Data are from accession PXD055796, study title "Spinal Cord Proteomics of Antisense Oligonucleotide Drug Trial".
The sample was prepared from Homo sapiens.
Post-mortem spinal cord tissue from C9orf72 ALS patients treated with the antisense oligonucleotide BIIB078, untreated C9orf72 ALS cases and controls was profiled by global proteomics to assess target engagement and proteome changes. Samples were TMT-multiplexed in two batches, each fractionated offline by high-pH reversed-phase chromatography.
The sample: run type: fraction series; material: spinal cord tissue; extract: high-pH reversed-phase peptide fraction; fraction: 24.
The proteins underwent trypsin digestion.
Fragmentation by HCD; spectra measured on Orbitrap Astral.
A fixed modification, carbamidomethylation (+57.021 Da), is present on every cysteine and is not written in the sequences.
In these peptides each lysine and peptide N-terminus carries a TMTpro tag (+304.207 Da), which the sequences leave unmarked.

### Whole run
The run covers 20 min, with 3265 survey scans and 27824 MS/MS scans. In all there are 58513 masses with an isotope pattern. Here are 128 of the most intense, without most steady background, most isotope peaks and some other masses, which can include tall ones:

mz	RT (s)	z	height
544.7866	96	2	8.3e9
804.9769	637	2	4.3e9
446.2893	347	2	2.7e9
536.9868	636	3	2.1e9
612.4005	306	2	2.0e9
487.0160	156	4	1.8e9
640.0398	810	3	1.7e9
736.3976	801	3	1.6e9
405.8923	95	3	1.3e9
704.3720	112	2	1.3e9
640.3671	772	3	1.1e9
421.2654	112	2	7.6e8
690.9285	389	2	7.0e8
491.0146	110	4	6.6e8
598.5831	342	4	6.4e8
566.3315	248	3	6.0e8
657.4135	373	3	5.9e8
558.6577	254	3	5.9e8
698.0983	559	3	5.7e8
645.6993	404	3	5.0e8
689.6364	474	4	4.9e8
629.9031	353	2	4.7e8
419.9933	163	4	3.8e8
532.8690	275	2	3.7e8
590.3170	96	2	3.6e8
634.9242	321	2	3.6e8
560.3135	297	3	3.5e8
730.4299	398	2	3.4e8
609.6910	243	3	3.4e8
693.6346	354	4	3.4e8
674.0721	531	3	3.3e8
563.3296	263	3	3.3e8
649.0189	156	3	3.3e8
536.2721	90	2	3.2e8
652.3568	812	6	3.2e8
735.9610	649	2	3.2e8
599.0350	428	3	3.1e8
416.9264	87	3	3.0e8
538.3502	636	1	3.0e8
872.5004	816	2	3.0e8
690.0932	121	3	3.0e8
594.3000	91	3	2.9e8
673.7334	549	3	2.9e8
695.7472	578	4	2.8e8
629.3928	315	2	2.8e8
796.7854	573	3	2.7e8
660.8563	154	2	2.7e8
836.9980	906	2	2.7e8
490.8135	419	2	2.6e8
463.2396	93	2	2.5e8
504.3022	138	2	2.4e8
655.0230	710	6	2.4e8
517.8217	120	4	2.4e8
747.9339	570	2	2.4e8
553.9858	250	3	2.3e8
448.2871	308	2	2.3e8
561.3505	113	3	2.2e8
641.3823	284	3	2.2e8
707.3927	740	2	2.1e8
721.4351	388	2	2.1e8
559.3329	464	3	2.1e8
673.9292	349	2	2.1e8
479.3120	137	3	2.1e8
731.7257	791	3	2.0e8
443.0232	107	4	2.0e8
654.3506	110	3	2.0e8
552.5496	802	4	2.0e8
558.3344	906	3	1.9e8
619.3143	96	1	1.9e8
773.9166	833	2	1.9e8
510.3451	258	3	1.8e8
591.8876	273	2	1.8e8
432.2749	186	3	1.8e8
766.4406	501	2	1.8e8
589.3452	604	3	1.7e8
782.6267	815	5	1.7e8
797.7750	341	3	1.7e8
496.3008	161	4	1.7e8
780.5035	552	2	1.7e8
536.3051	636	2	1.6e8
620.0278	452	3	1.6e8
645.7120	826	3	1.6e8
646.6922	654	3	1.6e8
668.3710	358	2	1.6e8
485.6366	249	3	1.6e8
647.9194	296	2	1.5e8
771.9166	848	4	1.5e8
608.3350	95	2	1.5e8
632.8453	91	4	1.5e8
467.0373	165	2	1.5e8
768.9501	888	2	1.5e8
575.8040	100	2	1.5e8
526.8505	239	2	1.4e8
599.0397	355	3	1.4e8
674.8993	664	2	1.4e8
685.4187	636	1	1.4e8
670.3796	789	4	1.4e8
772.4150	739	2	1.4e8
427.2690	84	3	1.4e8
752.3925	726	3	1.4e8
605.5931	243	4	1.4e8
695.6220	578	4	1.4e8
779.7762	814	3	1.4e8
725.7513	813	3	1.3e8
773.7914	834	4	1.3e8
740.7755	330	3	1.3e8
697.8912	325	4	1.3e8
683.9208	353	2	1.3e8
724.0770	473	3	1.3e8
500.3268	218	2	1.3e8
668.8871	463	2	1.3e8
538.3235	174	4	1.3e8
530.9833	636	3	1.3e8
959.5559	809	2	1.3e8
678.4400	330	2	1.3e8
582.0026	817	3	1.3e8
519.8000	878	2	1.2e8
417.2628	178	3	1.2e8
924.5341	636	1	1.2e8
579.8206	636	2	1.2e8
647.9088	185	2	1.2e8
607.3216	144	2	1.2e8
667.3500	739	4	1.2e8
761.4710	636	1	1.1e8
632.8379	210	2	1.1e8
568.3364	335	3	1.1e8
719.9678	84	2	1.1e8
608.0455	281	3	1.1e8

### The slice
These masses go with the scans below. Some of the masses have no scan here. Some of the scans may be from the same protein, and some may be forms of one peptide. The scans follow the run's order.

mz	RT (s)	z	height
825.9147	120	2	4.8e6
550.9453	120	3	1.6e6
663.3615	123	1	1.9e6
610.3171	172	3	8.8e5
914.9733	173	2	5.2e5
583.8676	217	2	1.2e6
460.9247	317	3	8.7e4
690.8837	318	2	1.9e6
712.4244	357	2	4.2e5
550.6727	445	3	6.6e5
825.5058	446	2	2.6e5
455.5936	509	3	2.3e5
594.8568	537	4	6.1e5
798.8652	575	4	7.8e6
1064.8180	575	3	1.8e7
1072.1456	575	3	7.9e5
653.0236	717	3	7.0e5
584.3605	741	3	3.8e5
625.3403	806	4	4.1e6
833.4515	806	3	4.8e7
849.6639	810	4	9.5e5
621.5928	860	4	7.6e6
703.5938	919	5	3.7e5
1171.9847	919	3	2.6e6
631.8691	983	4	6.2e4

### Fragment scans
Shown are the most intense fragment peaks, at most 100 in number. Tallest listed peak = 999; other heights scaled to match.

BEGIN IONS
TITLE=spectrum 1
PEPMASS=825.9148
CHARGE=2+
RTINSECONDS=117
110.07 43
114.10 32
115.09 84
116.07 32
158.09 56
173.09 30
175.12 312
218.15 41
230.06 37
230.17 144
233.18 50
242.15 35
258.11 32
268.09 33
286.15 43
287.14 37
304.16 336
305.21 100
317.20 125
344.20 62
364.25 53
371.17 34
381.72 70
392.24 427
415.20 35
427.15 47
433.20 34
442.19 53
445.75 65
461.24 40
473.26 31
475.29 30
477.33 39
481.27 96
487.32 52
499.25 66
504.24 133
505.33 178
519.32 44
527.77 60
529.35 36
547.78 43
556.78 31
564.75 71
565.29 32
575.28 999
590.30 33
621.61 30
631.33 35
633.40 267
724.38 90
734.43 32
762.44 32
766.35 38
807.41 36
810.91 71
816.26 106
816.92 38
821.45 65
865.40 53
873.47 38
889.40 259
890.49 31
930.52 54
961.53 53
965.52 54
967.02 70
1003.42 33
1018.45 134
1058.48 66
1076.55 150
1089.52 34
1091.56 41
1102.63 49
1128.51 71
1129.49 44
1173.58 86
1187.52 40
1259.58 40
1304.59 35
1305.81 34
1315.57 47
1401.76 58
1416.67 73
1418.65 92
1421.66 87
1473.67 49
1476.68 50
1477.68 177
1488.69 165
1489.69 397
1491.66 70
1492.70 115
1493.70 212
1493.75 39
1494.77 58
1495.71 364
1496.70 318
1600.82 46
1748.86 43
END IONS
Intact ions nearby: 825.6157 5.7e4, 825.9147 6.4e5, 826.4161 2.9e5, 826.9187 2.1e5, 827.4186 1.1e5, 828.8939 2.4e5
Fragment matches: 175.12: y1 +R | 304.16: y2 +E | 433.20: y3 +E | 504.24: y4 +A | 575.28: y5 +A | 889.40: y8 +QAD | 1018.45: y9 +E | 1259.58: y11 +LQ | 392.24: b1 +S | 505.33: b2 +L | 633.40: b3 +Q | 762.44: b4 +E | 890.49: b5 +Q | 961.53: b6 +A | 1076.55: b7 +D | 158.09: y1-NH3 | 286.15: y2-H2O | 287.14: y2-NH3 | 415.20: y3-H2O | 564.75: y10-H2O++ | 487.32: b2-H2O | 873.47: b5-NH3 | 364.25: a1 | 477.33: a2 | 734.43: a4 | 816.92: parent-H2O++ | 242.15: int LQ | 258.11: int QE | 499.25: int LQEQ | 305.21: intact tag
Suggested sequence: SLQEQADAAEER (very high)
Source protein: a variant or close relative of Isoform 3 of Tropomyosin alpha-3 chain (TPM3, P06753-3)

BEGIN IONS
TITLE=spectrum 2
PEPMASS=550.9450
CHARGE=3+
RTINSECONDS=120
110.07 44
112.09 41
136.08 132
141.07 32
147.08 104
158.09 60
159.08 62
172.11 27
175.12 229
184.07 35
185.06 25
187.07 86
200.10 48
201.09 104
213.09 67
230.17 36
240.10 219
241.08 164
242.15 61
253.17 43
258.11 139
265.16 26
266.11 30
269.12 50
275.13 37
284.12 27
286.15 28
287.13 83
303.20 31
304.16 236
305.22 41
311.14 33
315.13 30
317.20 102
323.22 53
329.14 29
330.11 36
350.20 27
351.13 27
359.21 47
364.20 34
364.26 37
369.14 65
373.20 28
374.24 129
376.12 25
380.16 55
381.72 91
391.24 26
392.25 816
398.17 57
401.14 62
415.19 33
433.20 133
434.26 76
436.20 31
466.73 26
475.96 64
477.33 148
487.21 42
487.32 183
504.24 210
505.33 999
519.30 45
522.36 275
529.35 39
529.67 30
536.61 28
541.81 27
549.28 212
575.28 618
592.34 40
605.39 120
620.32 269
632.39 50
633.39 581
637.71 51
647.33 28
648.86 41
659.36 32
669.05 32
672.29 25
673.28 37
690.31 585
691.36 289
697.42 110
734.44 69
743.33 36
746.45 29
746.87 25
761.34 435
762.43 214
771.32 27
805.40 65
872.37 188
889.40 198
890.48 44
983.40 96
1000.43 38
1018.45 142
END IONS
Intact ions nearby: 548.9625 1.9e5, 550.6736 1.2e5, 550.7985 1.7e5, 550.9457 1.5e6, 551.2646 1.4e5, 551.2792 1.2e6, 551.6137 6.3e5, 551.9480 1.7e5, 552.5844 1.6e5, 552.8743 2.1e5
Same neutral mass as scan 1, at another charge and at about the same time. Shared peaks include that scan's b5, y1, y2, y3, y4, y5, y8 and y9.
Fragment matches: 175.12: y1 +R | 304.16: y2 +E | 433.20: y3 +E | 504.24: y4 +A | 575.28: y5 +A | 690.31: y6 +D | 761.34: y7 +A | 889.40: y8 +Q | 1018.45: y9 +E | 392.25: b1 +S | 505.33: b2 +L | 633.39: b3 +Q | 762.43: b4 +E | 890.48: b5 +Q | 158.09: y1-NH3 | 286.15: y2-H2O | 287.13: y2-NH3 | 415.19: y3-H2O | 487.21: y4-NH3 | 672.29: y6-H2O | 673.28: y6-NH3 | 743.33: y7-H2O | 872.37: y8-NH3 | 436.20: y8-H2O++ | 1000.43: y9-H2O | 487.32: b2-H2O | 364.26: a1 | 477.33: a2 | 605.39: a3 | 734.44: a4 | 159.08: int AD-CO | 172.11: int QA-CO | 187.07: int AD | 200.10: int QA | 201.09: int AE | 240.10: int QE-H2O | 258.11: int QE | 311.14: int EQA-H2O | 329.14: int EQA | 112.09: Imm-R-NH3
Suggested sequence: SLQEQADAAEER (very high)
Source protein: a variant or close relative of Isoform 3 of Tropomyosin alpha-3 chain (TPM3, P06753-3)

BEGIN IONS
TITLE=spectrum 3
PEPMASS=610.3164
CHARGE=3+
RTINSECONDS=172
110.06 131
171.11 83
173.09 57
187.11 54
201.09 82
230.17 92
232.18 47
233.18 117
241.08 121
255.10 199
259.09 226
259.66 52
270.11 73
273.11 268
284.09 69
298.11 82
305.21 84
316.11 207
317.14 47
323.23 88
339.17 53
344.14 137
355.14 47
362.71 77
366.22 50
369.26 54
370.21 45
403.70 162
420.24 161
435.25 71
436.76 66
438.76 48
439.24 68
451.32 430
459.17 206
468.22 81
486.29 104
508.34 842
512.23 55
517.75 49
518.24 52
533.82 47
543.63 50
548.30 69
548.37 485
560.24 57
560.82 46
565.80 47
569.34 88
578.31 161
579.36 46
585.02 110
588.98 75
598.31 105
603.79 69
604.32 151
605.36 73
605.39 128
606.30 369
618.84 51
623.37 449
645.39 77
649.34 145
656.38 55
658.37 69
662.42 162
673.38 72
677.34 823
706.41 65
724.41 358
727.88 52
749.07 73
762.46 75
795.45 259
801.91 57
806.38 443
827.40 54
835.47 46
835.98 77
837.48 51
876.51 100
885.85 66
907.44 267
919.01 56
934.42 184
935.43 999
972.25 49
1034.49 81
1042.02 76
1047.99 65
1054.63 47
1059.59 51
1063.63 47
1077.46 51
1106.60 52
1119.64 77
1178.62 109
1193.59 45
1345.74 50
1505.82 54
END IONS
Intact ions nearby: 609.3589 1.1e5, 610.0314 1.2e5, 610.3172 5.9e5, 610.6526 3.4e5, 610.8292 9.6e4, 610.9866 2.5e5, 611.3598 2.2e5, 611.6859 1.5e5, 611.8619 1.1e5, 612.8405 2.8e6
Fragment matches: 451.32: y1 +K | 508.34: y2 +G | 623.37: y3 +N[Deamidated] | 724.41: y4 +T | 362.71: y4++ | 795.45: y5 +A | 420.24: b1 +D | 606.30: b3 +GE | 677.34: b4 +A | 806.38: b5 +E | 935.43: b6 +E | 1034.49: b7 +V | 706.41: y4-H2O | 876.51: y6-H2O | 438.76: y6-H2O++ | 578.31: a3 | 649.34: a4 | 604.32: parent-H2O+++ | 171.11: int VA | 173.09: int AT | 201.09: int EA | 241.08: int EE-H2O | 259.09: int EE | 459.17: int EAEE | 305.21: intact tag
Suggested sequence: DGEAEEVATN[Deamidated]GK (very high)
Source protein: Protein-arginine deiminase type-2 (PADI2, Q9Y2J8)

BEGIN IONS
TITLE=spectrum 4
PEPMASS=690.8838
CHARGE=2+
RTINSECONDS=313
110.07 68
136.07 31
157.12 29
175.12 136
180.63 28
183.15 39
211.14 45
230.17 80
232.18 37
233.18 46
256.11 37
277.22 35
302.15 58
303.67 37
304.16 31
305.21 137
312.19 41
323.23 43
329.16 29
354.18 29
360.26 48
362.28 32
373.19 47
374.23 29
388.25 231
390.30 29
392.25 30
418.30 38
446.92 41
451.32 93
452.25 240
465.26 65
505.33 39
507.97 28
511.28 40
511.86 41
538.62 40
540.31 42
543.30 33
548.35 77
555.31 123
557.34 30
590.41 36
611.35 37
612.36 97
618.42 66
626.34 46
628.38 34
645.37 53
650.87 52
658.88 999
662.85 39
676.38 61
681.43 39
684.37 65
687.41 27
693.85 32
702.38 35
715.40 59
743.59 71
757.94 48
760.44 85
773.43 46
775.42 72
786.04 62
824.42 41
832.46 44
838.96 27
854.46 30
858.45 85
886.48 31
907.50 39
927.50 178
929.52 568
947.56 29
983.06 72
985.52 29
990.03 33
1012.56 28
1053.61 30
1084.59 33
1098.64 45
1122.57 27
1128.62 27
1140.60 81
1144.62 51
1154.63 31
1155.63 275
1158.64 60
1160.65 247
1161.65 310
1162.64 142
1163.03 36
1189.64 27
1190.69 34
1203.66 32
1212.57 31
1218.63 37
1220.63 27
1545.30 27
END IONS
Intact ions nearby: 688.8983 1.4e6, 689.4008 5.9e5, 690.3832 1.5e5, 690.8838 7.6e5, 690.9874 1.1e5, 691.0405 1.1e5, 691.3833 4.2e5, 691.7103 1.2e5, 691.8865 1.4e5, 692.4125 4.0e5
Fragment matches: 175.12: y1 +R | 557.34: y5 | 628.38: y6 +A | 832.46: y8 +GF | 929.52: y9 +P | 465.26: y9++ | 452.25: b1 +M[Oxidation] | 824.42: b5 | 540.31: y5-NH3 | 611.35: y6-NH3 | 658.88: parent-CH4SO++ | 305.21: intact tag
Suggested sequence: M[Oxidation]PGFAPLTAR (very high)
Source protein: Tubulin beta-3 chain (TUBB3, Q13509)

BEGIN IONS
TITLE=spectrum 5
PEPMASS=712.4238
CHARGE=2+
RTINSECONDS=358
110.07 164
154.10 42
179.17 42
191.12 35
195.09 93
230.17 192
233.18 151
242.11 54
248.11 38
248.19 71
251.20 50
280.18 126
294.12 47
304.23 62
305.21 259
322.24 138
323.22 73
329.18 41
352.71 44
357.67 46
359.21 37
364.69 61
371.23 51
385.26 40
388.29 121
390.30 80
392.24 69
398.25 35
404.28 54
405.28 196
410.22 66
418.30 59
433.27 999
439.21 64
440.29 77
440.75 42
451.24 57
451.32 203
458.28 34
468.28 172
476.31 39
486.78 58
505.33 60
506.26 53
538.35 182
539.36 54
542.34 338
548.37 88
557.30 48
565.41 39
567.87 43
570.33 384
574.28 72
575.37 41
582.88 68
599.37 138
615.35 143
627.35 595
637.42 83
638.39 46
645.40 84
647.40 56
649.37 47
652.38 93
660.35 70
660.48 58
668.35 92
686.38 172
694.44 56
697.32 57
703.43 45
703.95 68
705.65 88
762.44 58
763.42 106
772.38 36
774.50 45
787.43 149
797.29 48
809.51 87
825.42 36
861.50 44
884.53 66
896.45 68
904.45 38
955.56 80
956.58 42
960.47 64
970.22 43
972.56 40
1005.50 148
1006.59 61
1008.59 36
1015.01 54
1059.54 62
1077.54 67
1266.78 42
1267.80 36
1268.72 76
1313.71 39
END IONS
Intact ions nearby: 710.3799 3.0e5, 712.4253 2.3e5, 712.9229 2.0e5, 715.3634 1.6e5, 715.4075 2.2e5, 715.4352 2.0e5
Fragment matches: 451.32: y1 +K | 538.35: y2 +S | 637.42: y3 +V | 809.51: y5 +AT | 956.58: y6 +F | 468.28: b1 +Y | 615.35: b2 +F | 686.38: b3 +A | 787.43: b4 +T | 440.29: a1 | 703.43: parent-H2O++ | 305.21: intact tag
Suggested sequence: YFATVSK (high)
Source protein: Unconventional myosin-Vc (MYO5C, Q9NQX4)

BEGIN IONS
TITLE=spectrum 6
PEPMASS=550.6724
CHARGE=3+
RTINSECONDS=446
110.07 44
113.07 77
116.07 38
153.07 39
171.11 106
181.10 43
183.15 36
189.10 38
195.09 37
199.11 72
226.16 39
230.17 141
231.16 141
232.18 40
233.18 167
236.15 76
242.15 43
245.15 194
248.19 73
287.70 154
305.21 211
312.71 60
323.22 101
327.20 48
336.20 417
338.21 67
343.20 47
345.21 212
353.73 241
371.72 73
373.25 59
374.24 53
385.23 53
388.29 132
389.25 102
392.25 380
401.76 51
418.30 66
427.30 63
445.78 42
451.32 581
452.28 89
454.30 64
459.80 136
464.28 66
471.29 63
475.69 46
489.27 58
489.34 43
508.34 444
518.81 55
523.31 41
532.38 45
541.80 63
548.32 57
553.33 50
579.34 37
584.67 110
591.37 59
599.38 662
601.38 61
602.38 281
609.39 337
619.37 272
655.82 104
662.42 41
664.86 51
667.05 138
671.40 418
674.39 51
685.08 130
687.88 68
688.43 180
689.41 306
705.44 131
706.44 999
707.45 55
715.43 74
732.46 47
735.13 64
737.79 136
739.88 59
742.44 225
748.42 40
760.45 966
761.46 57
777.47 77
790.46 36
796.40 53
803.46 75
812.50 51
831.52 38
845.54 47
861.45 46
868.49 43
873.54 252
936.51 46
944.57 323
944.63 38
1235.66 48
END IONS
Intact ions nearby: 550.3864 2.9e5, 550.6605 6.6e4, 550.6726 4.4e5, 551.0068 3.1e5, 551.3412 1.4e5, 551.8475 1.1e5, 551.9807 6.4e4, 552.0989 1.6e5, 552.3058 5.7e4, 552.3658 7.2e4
Fragment matches: 451.32: y1 +K | 226.16: y1++ | 508.34: y2 +G | 609.39: y3 +T | 706.44: y4 +P | 353.73: y4++ | 777.47: y5 +A | 389.25: y5++ | 392.25: b1 +S | 602.38: b3 +PI | 689.41: b4 +S | 760.45: b5 +A | 873.54: b6 +L | 944.57: b7 +A | 591.37: y3-H2O | 688.43: y4-H2O | 345.21: y4-NH3++ | 471.29: b2-H2O | 671.40: b4-H2O | 742.44: b5-H2O | 732.46: a5 | 845.54: a6 | 171.11: int PT-CO | 181.10: int PT-H2O | 199.11: int PT | 343.20: int SALA | 305.21: intact tag
Suggested sequence: SPISALAPTGK (very high)
Source protein: Vesicle-associated membrane protein-associated protein B/C (VAPB, O95292)

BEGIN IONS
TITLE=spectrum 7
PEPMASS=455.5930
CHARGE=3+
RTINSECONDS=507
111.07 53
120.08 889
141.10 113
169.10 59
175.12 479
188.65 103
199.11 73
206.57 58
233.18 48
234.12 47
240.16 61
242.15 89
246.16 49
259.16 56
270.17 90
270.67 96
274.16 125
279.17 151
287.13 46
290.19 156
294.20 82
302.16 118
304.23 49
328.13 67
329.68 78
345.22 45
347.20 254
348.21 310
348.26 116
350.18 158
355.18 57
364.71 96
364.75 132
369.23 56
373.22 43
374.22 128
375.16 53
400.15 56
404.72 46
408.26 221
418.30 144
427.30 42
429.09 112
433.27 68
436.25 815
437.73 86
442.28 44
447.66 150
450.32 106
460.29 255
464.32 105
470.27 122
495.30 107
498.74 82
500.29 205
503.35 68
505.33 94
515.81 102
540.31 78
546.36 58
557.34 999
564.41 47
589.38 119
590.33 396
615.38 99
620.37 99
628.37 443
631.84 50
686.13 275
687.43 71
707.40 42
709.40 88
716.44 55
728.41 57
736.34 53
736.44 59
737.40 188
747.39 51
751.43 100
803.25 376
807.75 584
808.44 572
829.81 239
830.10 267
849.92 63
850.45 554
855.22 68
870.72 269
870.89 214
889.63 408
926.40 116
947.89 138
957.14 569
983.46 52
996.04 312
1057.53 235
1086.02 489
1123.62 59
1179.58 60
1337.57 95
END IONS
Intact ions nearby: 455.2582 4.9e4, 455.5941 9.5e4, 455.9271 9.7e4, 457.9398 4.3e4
Compared with scan 4, the neutral mass is about 16.00 Da lighter. Shared peaks include scan 4's y1, y5 and y6. Moved by the same mass: that scan's b1 to 436.25, b5 to 808.44.
Fragment matches: 175.12: y1 +R | 347.20: y3 +TA | 460.29: y4 +L | 557.34: y5 +P | 279.17: y5++ | 628.37: y6 +A | 436.25: b1 +M | 590.33: b3 +PG | 737.40: b4 +F | 808.44: b5 +A | 442.28: y4-H2O | 540.31: y5-NH3 | 270.17: y5-H2O++ | 408.26: a1 | 709.40: a4 | 120.08: Imm-F
Suggested sequence: MPGFAPLTAR (very high)
Source protein: Tubulin beta-3 chain (TUBB3, Q13509)

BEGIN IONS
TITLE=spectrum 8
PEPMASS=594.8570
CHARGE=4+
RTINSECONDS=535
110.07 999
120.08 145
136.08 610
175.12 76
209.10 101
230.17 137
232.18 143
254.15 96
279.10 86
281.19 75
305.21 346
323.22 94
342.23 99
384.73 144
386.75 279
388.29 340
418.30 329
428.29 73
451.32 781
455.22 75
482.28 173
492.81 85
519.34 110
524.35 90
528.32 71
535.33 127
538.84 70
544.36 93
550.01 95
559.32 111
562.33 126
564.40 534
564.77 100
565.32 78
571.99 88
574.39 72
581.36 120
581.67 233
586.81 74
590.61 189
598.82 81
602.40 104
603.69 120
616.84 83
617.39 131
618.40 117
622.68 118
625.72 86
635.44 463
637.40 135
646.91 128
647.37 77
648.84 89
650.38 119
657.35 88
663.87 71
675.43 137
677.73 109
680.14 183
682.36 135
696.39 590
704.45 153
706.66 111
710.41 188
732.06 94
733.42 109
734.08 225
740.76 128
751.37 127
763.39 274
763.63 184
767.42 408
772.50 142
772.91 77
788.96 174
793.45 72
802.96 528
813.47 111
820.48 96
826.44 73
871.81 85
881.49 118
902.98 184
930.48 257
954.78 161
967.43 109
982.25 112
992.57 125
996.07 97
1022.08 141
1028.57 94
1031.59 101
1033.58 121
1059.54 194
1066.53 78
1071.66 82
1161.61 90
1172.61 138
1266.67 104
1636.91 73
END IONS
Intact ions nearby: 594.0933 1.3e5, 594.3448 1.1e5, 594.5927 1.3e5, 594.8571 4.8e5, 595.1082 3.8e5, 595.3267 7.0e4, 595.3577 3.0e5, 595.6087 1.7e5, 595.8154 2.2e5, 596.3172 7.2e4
Fragment matches: 451.32: y1 +K | 564.40: y2 +L | 635.44: y3 +A | 772.50: y4 +H | 386.75: y4++ | 418.30: b1 +L | 581.36: b2 +Y | 696.39: b3 +D | 767.42: b4 +A | 930.48: b5 +Y | 1059.54: b6 +E | 1172.61: b7 +L | 802.96: b8++ +K | 618.40: y3-NH3 | 590.61: parent-NH3++++ | 209.10: int HA | 279.10: int YD | 675.43: int ELK | 110.07: Imm-H | 136.08: Imm-Y | 305.21: intact tag
Suggested sequence: LYDAYELKHALK (very high)
Source protein: Annexin A5 (ANXA5, P08758)

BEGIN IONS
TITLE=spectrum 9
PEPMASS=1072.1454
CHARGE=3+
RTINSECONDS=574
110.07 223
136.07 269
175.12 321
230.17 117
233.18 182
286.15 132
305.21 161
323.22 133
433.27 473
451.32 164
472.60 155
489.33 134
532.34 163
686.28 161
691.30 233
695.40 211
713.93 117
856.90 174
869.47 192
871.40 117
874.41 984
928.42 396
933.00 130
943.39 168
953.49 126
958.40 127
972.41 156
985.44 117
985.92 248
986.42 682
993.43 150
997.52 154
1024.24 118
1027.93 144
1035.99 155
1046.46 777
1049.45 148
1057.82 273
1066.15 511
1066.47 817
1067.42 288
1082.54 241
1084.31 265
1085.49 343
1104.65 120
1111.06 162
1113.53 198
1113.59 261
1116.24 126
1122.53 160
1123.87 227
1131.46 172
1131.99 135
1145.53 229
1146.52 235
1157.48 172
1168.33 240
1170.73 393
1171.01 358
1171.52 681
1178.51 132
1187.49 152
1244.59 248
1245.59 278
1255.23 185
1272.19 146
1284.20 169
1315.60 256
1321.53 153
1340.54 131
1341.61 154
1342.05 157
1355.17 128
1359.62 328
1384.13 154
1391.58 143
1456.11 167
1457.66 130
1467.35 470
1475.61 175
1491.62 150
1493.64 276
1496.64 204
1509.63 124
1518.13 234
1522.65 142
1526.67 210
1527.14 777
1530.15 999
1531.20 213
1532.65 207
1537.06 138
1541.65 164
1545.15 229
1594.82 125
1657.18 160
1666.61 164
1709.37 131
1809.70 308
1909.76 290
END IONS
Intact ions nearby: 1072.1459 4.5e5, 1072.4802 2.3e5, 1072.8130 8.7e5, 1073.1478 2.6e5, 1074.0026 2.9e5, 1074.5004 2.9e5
Fragment matches: 175.12: y1 +R | 874.41: y7 | 1046.46: y9 +GD | 1145.53: y10 +V | 1244.59: y11 +V | 1359.62: y12 +D | 1496.64: y13 +D[Cation:Na] | 985.44: y18++ | 1131.46: y20++ +EY | 1342.05: y23++ +YEE | 1391.58: y24++ +V | 433.27: b1 +Q | 532.34: b2 +V | 695.40: b3 +Y | 953.49: b5 +EE | 1082.54: b6 +E | 1245.59: b7 +Y | 286.15: y2-NH3 | 972.41: y8-NH3 | 1341.61: y12-H2O | 1187.49: y21-NH3++ | 1066.15: parent-H2O+++ | 1066.47: parent-NH3+++ | 136.07: Imm-Y | 305.21: intact tag
Suggested sequence: QVYEEEYGSSLEDDVVGDTSGYYQR with a sodium ion in place of a proton (+21.982 Da); the site is not settled (high)
Source protein: Annexin A5 (ANXA5, P08758)

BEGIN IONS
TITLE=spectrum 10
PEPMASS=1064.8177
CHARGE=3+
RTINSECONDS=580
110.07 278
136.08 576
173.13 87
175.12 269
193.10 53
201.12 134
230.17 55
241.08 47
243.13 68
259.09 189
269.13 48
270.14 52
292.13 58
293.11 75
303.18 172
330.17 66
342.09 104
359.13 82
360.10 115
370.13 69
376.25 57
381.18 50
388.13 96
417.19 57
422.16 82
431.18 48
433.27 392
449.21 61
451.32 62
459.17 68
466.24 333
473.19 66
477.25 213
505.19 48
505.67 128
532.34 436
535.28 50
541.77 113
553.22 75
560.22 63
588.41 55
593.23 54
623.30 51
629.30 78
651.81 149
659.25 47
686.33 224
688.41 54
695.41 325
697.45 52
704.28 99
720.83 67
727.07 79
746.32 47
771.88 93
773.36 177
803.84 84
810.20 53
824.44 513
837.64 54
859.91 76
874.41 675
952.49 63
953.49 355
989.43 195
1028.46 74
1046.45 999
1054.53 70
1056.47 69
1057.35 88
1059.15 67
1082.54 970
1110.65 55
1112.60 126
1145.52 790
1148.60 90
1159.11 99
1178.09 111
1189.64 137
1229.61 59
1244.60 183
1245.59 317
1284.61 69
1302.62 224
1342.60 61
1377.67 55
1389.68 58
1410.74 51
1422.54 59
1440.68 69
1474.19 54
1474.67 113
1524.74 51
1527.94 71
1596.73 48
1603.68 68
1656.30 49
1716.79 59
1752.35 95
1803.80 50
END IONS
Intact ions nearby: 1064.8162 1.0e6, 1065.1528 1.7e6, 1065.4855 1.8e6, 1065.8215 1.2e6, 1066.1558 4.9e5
Against scan 9, this peptide measures about 21.98 Da lighter. Recurring here: scan 9's b5, b6, b7, y1, y7, y9, y10 and y11.
Fragment matches: 175.12: y1 +R | 303.18: y2 +Q | 466.24: y3 +Y | 629.30: y4 +Y | 686.33: y5 +G | 773.36: y6 +S | 874.41: y7 +T | 989.43: y8 +D | 1046.45: y9 +G | 1145.52: y10 +V | 1244.60: y11 +V | 1603.68: y14 +EDD | 1803.80: y16 +SL | 433.27: b1 +Q | 532.34: b2 +V | 695.41: b3 +Y | 824.44: b4 +E | 953.49: b5 +E | 1082.54: b6 +E | 1245.59: b7 +Y | 1302.62: b8 +G | 449.21: y3-NH3 | 1342.60: y12-NH3 | 1284.61: b8-H2O | 1059.15: parent-NH3+++ | 1596.73: parent++ | 173.13: int SL-CO | 201.12: int SL | 241.08: int EE-H2O | 243.13: int LE | 259.09: int EE | 293.11: int YE | 330.17: int SLE | 342.09: int EDD-H2O | 360.10: int EDD | 370.13: int EEE-H2O | 388.13: int EEE | 417.19: int SSLE | 459.17: int EDDV | 136.08: Imm-Y
Suggested sequence: QVYEEEYGSSLEDDVVGDTSGYYQR (very high)
Source protein: Annexin A5 (ANXA5, P08758)

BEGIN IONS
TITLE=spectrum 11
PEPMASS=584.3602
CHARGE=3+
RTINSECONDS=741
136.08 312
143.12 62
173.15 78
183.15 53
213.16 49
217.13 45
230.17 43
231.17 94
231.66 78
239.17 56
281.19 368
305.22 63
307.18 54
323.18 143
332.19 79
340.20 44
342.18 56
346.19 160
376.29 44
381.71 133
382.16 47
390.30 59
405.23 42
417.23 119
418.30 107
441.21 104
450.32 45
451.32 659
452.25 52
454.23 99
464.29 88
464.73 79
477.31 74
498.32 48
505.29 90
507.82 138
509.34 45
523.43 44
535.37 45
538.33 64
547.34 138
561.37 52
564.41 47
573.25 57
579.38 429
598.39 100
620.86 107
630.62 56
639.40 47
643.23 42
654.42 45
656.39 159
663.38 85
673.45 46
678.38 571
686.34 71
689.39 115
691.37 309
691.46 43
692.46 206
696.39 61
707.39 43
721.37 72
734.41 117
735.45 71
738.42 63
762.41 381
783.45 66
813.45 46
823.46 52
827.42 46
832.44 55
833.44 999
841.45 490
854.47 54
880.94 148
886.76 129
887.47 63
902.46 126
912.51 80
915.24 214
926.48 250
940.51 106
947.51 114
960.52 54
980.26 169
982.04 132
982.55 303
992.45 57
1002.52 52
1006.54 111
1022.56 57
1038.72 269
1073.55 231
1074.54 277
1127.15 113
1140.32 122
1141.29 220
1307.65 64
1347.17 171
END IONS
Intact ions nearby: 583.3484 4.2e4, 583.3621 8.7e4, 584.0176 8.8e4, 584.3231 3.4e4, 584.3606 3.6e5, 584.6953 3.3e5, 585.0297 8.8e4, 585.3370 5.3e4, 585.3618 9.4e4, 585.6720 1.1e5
Fragment matches: 451.32: y1 +K | 579.38: y2 +Q | 692.46: y3 +I | 505.29: b2 +EA | 691.37: b3 +W | 762.41: b4 +A | 833.44: b5 +A | 305.22: intact tag
Suggested sequence: EAWAAIIIQK (very high)
Source protein: Unconventional myosin-Vc (MYO5C, Q9NQX4)

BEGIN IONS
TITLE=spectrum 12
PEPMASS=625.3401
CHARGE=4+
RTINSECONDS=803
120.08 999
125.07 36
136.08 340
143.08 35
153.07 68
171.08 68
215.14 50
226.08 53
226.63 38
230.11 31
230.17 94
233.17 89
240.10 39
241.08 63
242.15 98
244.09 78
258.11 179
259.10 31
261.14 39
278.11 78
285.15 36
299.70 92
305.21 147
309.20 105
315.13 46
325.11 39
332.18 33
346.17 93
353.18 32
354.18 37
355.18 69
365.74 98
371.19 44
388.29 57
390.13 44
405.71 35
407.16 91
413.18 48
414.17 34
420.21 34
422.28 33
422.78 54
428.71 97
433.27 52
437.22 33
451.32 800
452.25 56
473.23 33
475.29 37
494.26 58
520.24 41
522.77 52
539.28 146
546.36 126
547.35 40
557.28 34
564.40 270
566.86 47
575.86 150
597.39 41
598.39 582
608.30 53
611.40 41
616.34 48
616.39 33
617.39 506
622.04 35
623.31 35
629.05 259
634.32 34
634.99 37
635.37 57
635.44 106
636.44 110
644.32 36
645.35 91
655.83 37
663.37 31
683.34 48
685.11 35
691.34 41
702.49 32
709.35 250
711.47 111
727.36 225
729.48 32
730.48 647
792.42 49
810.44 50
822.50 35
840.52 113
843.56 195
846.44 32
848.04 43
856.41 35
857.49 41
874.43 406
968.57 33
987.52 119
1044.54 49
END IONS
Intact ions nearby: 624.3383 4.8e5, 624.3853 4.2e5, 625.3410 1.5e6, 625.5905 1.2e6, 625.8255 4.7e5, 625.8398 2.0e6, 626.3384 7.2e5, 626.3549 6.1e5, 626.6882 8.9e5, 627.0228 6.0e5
Fragment matches: 451.32: y1 +K | 598.39: y2 +F | 299.70: y2++ | 711.47: y3 +L | 840.52: y4 +E | 968.57: y5 +Q | 452.25: b1 +M[Oxidation] | 539.28: b2 +S | 727.36: b4 +ST | 874.43: b5 +F | 987.52: b6 +I | 1044.54: b7 +G | 822.50: y4-H2O | 608.30: b3-H2O | 709.35: b4-H2O | 810.44: b5-CH4SO | 856.41: b5-H2O | 846.44: a5 | 259.10: int GNS | 285.15: int IGN | 353.18: int IQE-H2O | 371.19: int IQE | 120.08: Imm-F | 305.21: intact tag
Suggested sequence: M[Oxidation]SSTFIGNSTAIQELFK (very high)
Source protein: Tubulin beta-3 chain (TUBB3, Q13509)

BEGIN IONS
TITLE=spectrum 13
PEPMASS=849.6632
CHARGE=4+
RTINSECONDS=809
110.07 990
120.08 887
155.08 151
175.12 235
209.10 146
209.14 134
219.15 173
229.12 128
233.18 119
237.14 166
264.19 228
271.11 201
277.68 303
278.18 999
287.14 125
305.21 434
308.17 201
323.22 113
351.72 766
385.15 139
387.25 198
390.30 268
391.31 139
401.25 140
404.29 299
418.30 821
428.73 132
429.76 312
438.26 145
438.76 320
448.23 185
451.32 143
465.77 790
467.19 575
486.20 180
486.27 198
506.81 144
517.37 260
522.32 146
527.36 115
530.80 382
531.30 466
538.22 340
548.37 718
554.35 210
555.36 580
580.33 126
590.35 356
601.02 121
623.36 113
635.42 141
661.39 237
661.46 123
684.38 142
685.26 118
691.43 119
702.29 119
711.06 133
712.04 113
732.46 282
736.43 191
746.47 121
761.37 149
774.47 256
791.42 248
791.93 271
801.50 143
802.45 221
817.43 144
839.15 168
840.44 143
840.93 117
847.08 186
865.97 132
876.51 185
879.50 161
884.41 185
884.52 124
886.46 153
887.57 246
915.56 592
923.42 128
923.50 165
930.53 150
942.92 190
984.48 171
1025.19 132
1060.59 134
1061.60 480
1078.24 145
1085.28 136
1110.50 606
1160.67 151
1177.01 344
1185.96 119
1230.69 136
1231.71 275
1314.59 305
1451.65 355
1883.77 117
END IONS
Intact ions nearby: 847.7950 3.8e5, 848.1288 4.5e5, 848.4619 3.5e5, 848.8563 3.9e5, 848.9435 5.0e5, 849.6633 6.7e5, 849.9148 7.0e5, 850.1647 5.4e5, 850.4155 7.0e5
Fragment matches: 175.12: y1 +R | 448.23: y3 +SW | 884.41: y6 +SWY | 1110.50: y8 +PE | 1314.59: y10 +GF | 1451.65: y11 +H | 942.92: y14++ +CLC | 1177.01: y20++ | 418.30: b1 +L | 555.36: b2 +H | 278.18: b2++ | 351.72: b3++ +F | 801.50: b4 +V | 401.25: b4++ | 930.53: b5 +E | 465.77: b5++ | 522.32: b6++ +L | 390.30: a1 | 527.36: a2 | 110.07: Imm-H | 120.08: Imm-F | 305.21: intact tag
Suggested sequence: LHFVELGSGPAVCLCHGFPESWYSWR (very high)
Source protein: Bifunctional epoxide hydrolase 2 (EPHX2, P34913)

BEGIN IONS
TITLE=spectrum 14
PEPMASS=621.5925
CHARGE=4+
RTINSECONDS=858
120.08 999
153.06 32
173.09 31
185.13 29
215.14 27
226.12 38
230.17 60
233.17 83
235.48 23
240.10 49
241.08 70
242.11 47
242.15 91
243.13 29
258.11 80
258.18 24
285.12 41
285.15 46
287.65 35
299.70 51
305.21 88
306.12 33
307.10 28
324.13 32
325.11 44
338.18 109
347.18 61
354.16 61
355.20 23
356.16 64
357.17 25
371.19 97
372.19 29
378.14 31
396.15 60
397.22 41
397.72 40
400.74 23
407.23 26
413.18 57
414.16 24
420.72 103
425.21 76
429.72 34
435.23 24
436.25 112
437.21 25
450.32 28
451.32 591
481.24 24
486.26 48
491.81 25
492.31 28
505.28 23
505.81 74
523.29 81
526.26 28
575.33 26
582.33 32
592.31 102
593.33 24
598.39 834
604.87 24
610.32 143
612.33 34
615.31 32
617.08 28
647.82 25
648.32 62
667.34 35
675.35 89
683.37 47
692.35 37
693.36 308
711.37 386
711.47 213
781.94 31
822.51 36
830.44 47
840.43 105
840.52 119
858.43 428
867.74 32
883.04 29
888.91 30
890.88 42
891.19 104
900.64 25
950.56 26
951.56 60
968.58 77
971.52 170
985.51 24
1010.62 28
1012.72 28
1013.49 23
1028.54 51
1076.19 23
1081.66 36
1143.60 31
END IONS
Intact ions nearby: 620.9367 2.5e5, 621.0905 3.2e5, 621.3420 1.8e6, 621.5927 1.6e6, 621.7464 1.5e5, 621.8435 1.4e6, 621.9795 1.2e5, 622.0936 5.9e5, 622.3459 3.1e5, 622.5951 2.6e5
Fragment matches: 451.32: y1 +K | 598.39: y2 +F | 299.70: y2++ | 711.47: y3 +L | 840.52: y4 +E | 968.58: y5 +Q | 1081.66: y6 +I | 436.25: b1 +M | 523.29: b2 +S | 610.32: b3 +S | 711.37: b4 +T | 858.43: b5 +F | 971.52: b6 +I | 1028.54: b7 +G | 822.51: y4-H2O | 950.56: y5-H2O | 951.56: y5-NH3 | 505.28: b2-H2O | 592.31: b3-H2O | 693.36: b4-H2O | 840.43: b5-H2O | 582.33: a3 | 683.37: a4 | 830.44: a5 | 617.08: parent-NH3++++ | 173.09: int TA | 185.13: int AI | 215.14: int EL-CO | 240.10: int QE-H2O | 242.15: int IQ | 243.13: int EL | 258.11: int QE | 285.15: int IGN | 371.19: int IQE | 372.19: int IGNS | 120.08: Imm-F | 305.21: intact tag
Suggested sequence: MSSTFIGNSTAIQELFK at M+1 (very high)
Source protein: Tubulin beta-3 chain (TUBB3, Q13509)

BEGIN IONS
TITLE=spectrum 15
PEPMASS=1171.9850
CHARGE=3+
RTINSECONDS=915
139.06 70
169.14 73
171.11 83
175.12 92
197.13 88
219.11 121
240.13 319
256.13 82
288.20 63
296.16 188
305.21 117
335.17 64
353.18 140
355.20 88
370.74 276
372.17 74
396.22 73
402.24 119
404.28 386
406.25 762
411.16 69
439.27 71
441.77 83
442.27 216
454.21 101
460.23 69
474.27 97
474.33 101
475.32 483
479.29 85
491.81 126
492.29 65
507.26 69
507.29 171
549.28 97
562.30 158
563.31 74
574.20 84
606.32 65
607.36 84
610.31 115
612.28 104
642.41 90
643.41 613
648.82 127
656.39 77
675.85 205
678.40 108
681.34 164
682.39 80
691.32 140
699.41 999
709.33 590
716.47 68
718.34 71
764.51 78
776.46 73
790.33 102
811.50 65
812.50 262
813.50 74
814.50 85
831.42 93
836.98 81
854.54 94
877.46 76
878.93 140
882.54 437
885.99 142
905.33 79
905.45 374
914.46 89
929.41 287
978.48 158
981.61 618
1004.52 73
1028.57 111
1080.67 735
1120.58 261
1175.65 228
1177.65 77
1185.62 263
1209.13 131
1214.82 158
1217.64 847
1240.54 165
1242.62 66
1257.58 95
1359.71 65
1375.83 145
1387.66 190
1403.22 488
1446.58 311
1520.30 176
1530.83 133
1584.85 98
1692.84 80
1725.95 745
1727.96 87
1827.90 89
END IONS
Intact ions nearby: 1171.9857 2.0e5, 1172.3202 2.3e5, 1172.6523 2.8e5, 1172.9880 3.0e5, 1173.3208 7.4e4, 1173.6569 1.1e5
Fragment matches: 175.12: y1 +R | 288.20: y2 +I | 402.24: y3 +N | 699.41: y6 +PIS | 812.50: y7 +I | 1028.57: y9 +TD | 1175.65: y10 +F | 1725.95: y16 | 1120.58: y22++ | 1217.64: y24++ +PP | 1520.30: y31++ | 404.28: b1 +V | 475.32: b2 +A | 643.41: b4 +PA | 811.50: b6 +PA | 882.54: b7 +A | 981.61: b8 +V | 1080.67: b9 +V | 1375.83: b12 +PPT | 682.39: y6-NH3 | 1209.13: y24-NH3++ | 171.11: int AV | 197.13: int VP | 240.13: int APA | 256.13: int PTG | 296.16: int PPT | 353.18: int PPTG | 355.20: int VPTG | 454.21: int PGMAP | 507.26: int PPTGPG | 507.29: int PAPAAV | 305.21: intact tag
Suggested sequence: VAPAPAAVVPPTGPGMAPVPTGVFTDIPISNIR (very high)
Source protein: Dihydrolipoyllysine-residue acetyltransferase component of pyruvate dehydrogenase complex, mitochondrial (DLAT, P10515)

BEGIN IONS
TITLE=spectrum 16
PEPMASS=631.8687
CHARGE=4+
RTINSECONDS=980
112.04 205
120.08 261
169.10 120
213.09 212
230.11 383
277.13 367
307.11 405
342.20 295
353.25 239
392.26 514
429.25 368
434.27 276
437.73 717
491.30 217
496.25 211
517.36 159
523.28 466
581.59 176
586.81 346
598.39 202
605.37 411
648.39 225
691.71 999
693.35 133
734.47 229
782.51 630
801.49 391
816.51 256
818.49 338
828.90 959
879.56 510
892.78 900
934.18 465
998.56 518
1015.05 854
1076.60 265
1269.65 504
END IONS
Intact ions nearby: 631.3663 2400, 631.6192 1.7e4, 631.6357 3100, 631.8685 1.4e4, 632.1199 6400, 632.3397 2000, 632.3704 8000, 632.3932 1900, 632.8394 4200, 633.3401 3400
Fragment matches: 598.39: y2 +FK | 782.51: y4 +AL | 879.56: y5 +P | 818.49: b5 | 120.08: Imm-F
Suggested sequence: ELGLTEQDIIDLPALFK at M+1 (moderate)
Source protein: Protein-arginine deiminase type-2 (PADI2, Q9Y2J8), if the peptide is right

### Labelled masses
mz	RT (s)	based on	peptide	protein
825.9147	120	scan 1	SLQEQADAAEER	a variant or close relative of TPM3
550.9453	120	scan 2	SLQEQADAAEER	a variant or close relative of TPM3
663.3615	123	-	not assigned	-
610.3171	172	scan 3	DGEAEEVATN[Deamidated]GK	PADI2
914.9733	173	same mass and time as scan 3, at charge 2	DGEAEEVATN[Deamidated]GK	PADI2
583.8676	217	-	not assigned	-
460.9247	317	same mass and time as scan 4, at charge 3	M[Oxidation]PGFAPLTAR	TUBB3
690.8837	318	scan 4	M[Oxidation]PGFAPLTAR	TUBB3
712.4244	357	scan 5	YFATVSK	MYO5C
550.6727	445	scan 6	SPISALAPTGK	VAPB
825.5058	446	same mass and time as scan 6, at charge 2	SPISALAPTGK	VAPB
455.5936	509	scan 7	MPGFAPLTAR	TUBB3
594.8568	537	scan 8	LYDAYELKHALK	ANXA5
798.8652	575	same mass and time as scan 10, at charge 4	QVYEEEYGSSLEDDVVGDTSGYYQR	ANXA5
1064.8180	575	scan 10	QVYEEEYGSSLEDDVVGDTSGYYQR	ANXA5
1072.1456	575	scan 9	QVYEEEYGSSLEDDVVGDTSGYYQR + a sodium ion in place of a proton (+21.982 Da) (site open)	ANXA5
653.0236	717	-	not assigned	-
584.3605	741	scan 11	EAWAAIIIQK	MYO5C
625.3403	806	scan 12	M[Oxidation]SSTFIGNSTAIQELFK	TUBB3
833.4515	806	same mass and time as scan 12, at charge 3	M[Oxidation]SSTFIGNSTAIQELFK	TUBB3
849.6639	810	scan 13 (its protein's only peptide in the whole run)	LHFVELGSGPAVCLCHGFPESWYSWR	EPHX2 (rests on one peptide)
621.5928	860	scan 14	MSSTFIGNSTAIQELFK at M+1	TUBB3
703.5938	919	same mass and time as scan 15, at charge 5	VAPAPAAVVPPTGPGMAPVPTGVFTDIPISNIR	DLAT
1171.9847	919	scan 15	VAPAPAAVVPPTGPGMAPVPTGVFTDIPISNIR	DLAT
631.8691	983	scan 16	ELGLTEQDIIDLPALFK at M+1 (uncertain)	PADI2, if the peptide is right

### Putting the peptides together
- Scans 4, 7, 12 and 14: 2 peptides of Tubulin beta-3 chain (TUBB3, Q13509). These scans cover residues 267-276 and 363-379 of its 450 residues.
- Scans 5 and 11: 2 peptides of Unconventional myosin-Vc (MYO5C, Q9NQX4). These scans cover residues 177-183 and 807-816 of its 1742 residues.
- Scans 8, 9 and 10: 2 peptides of Annexin A5 (ANXA5, P08758). These scans cover residues 90-101 and 127-151 of its 320 residues.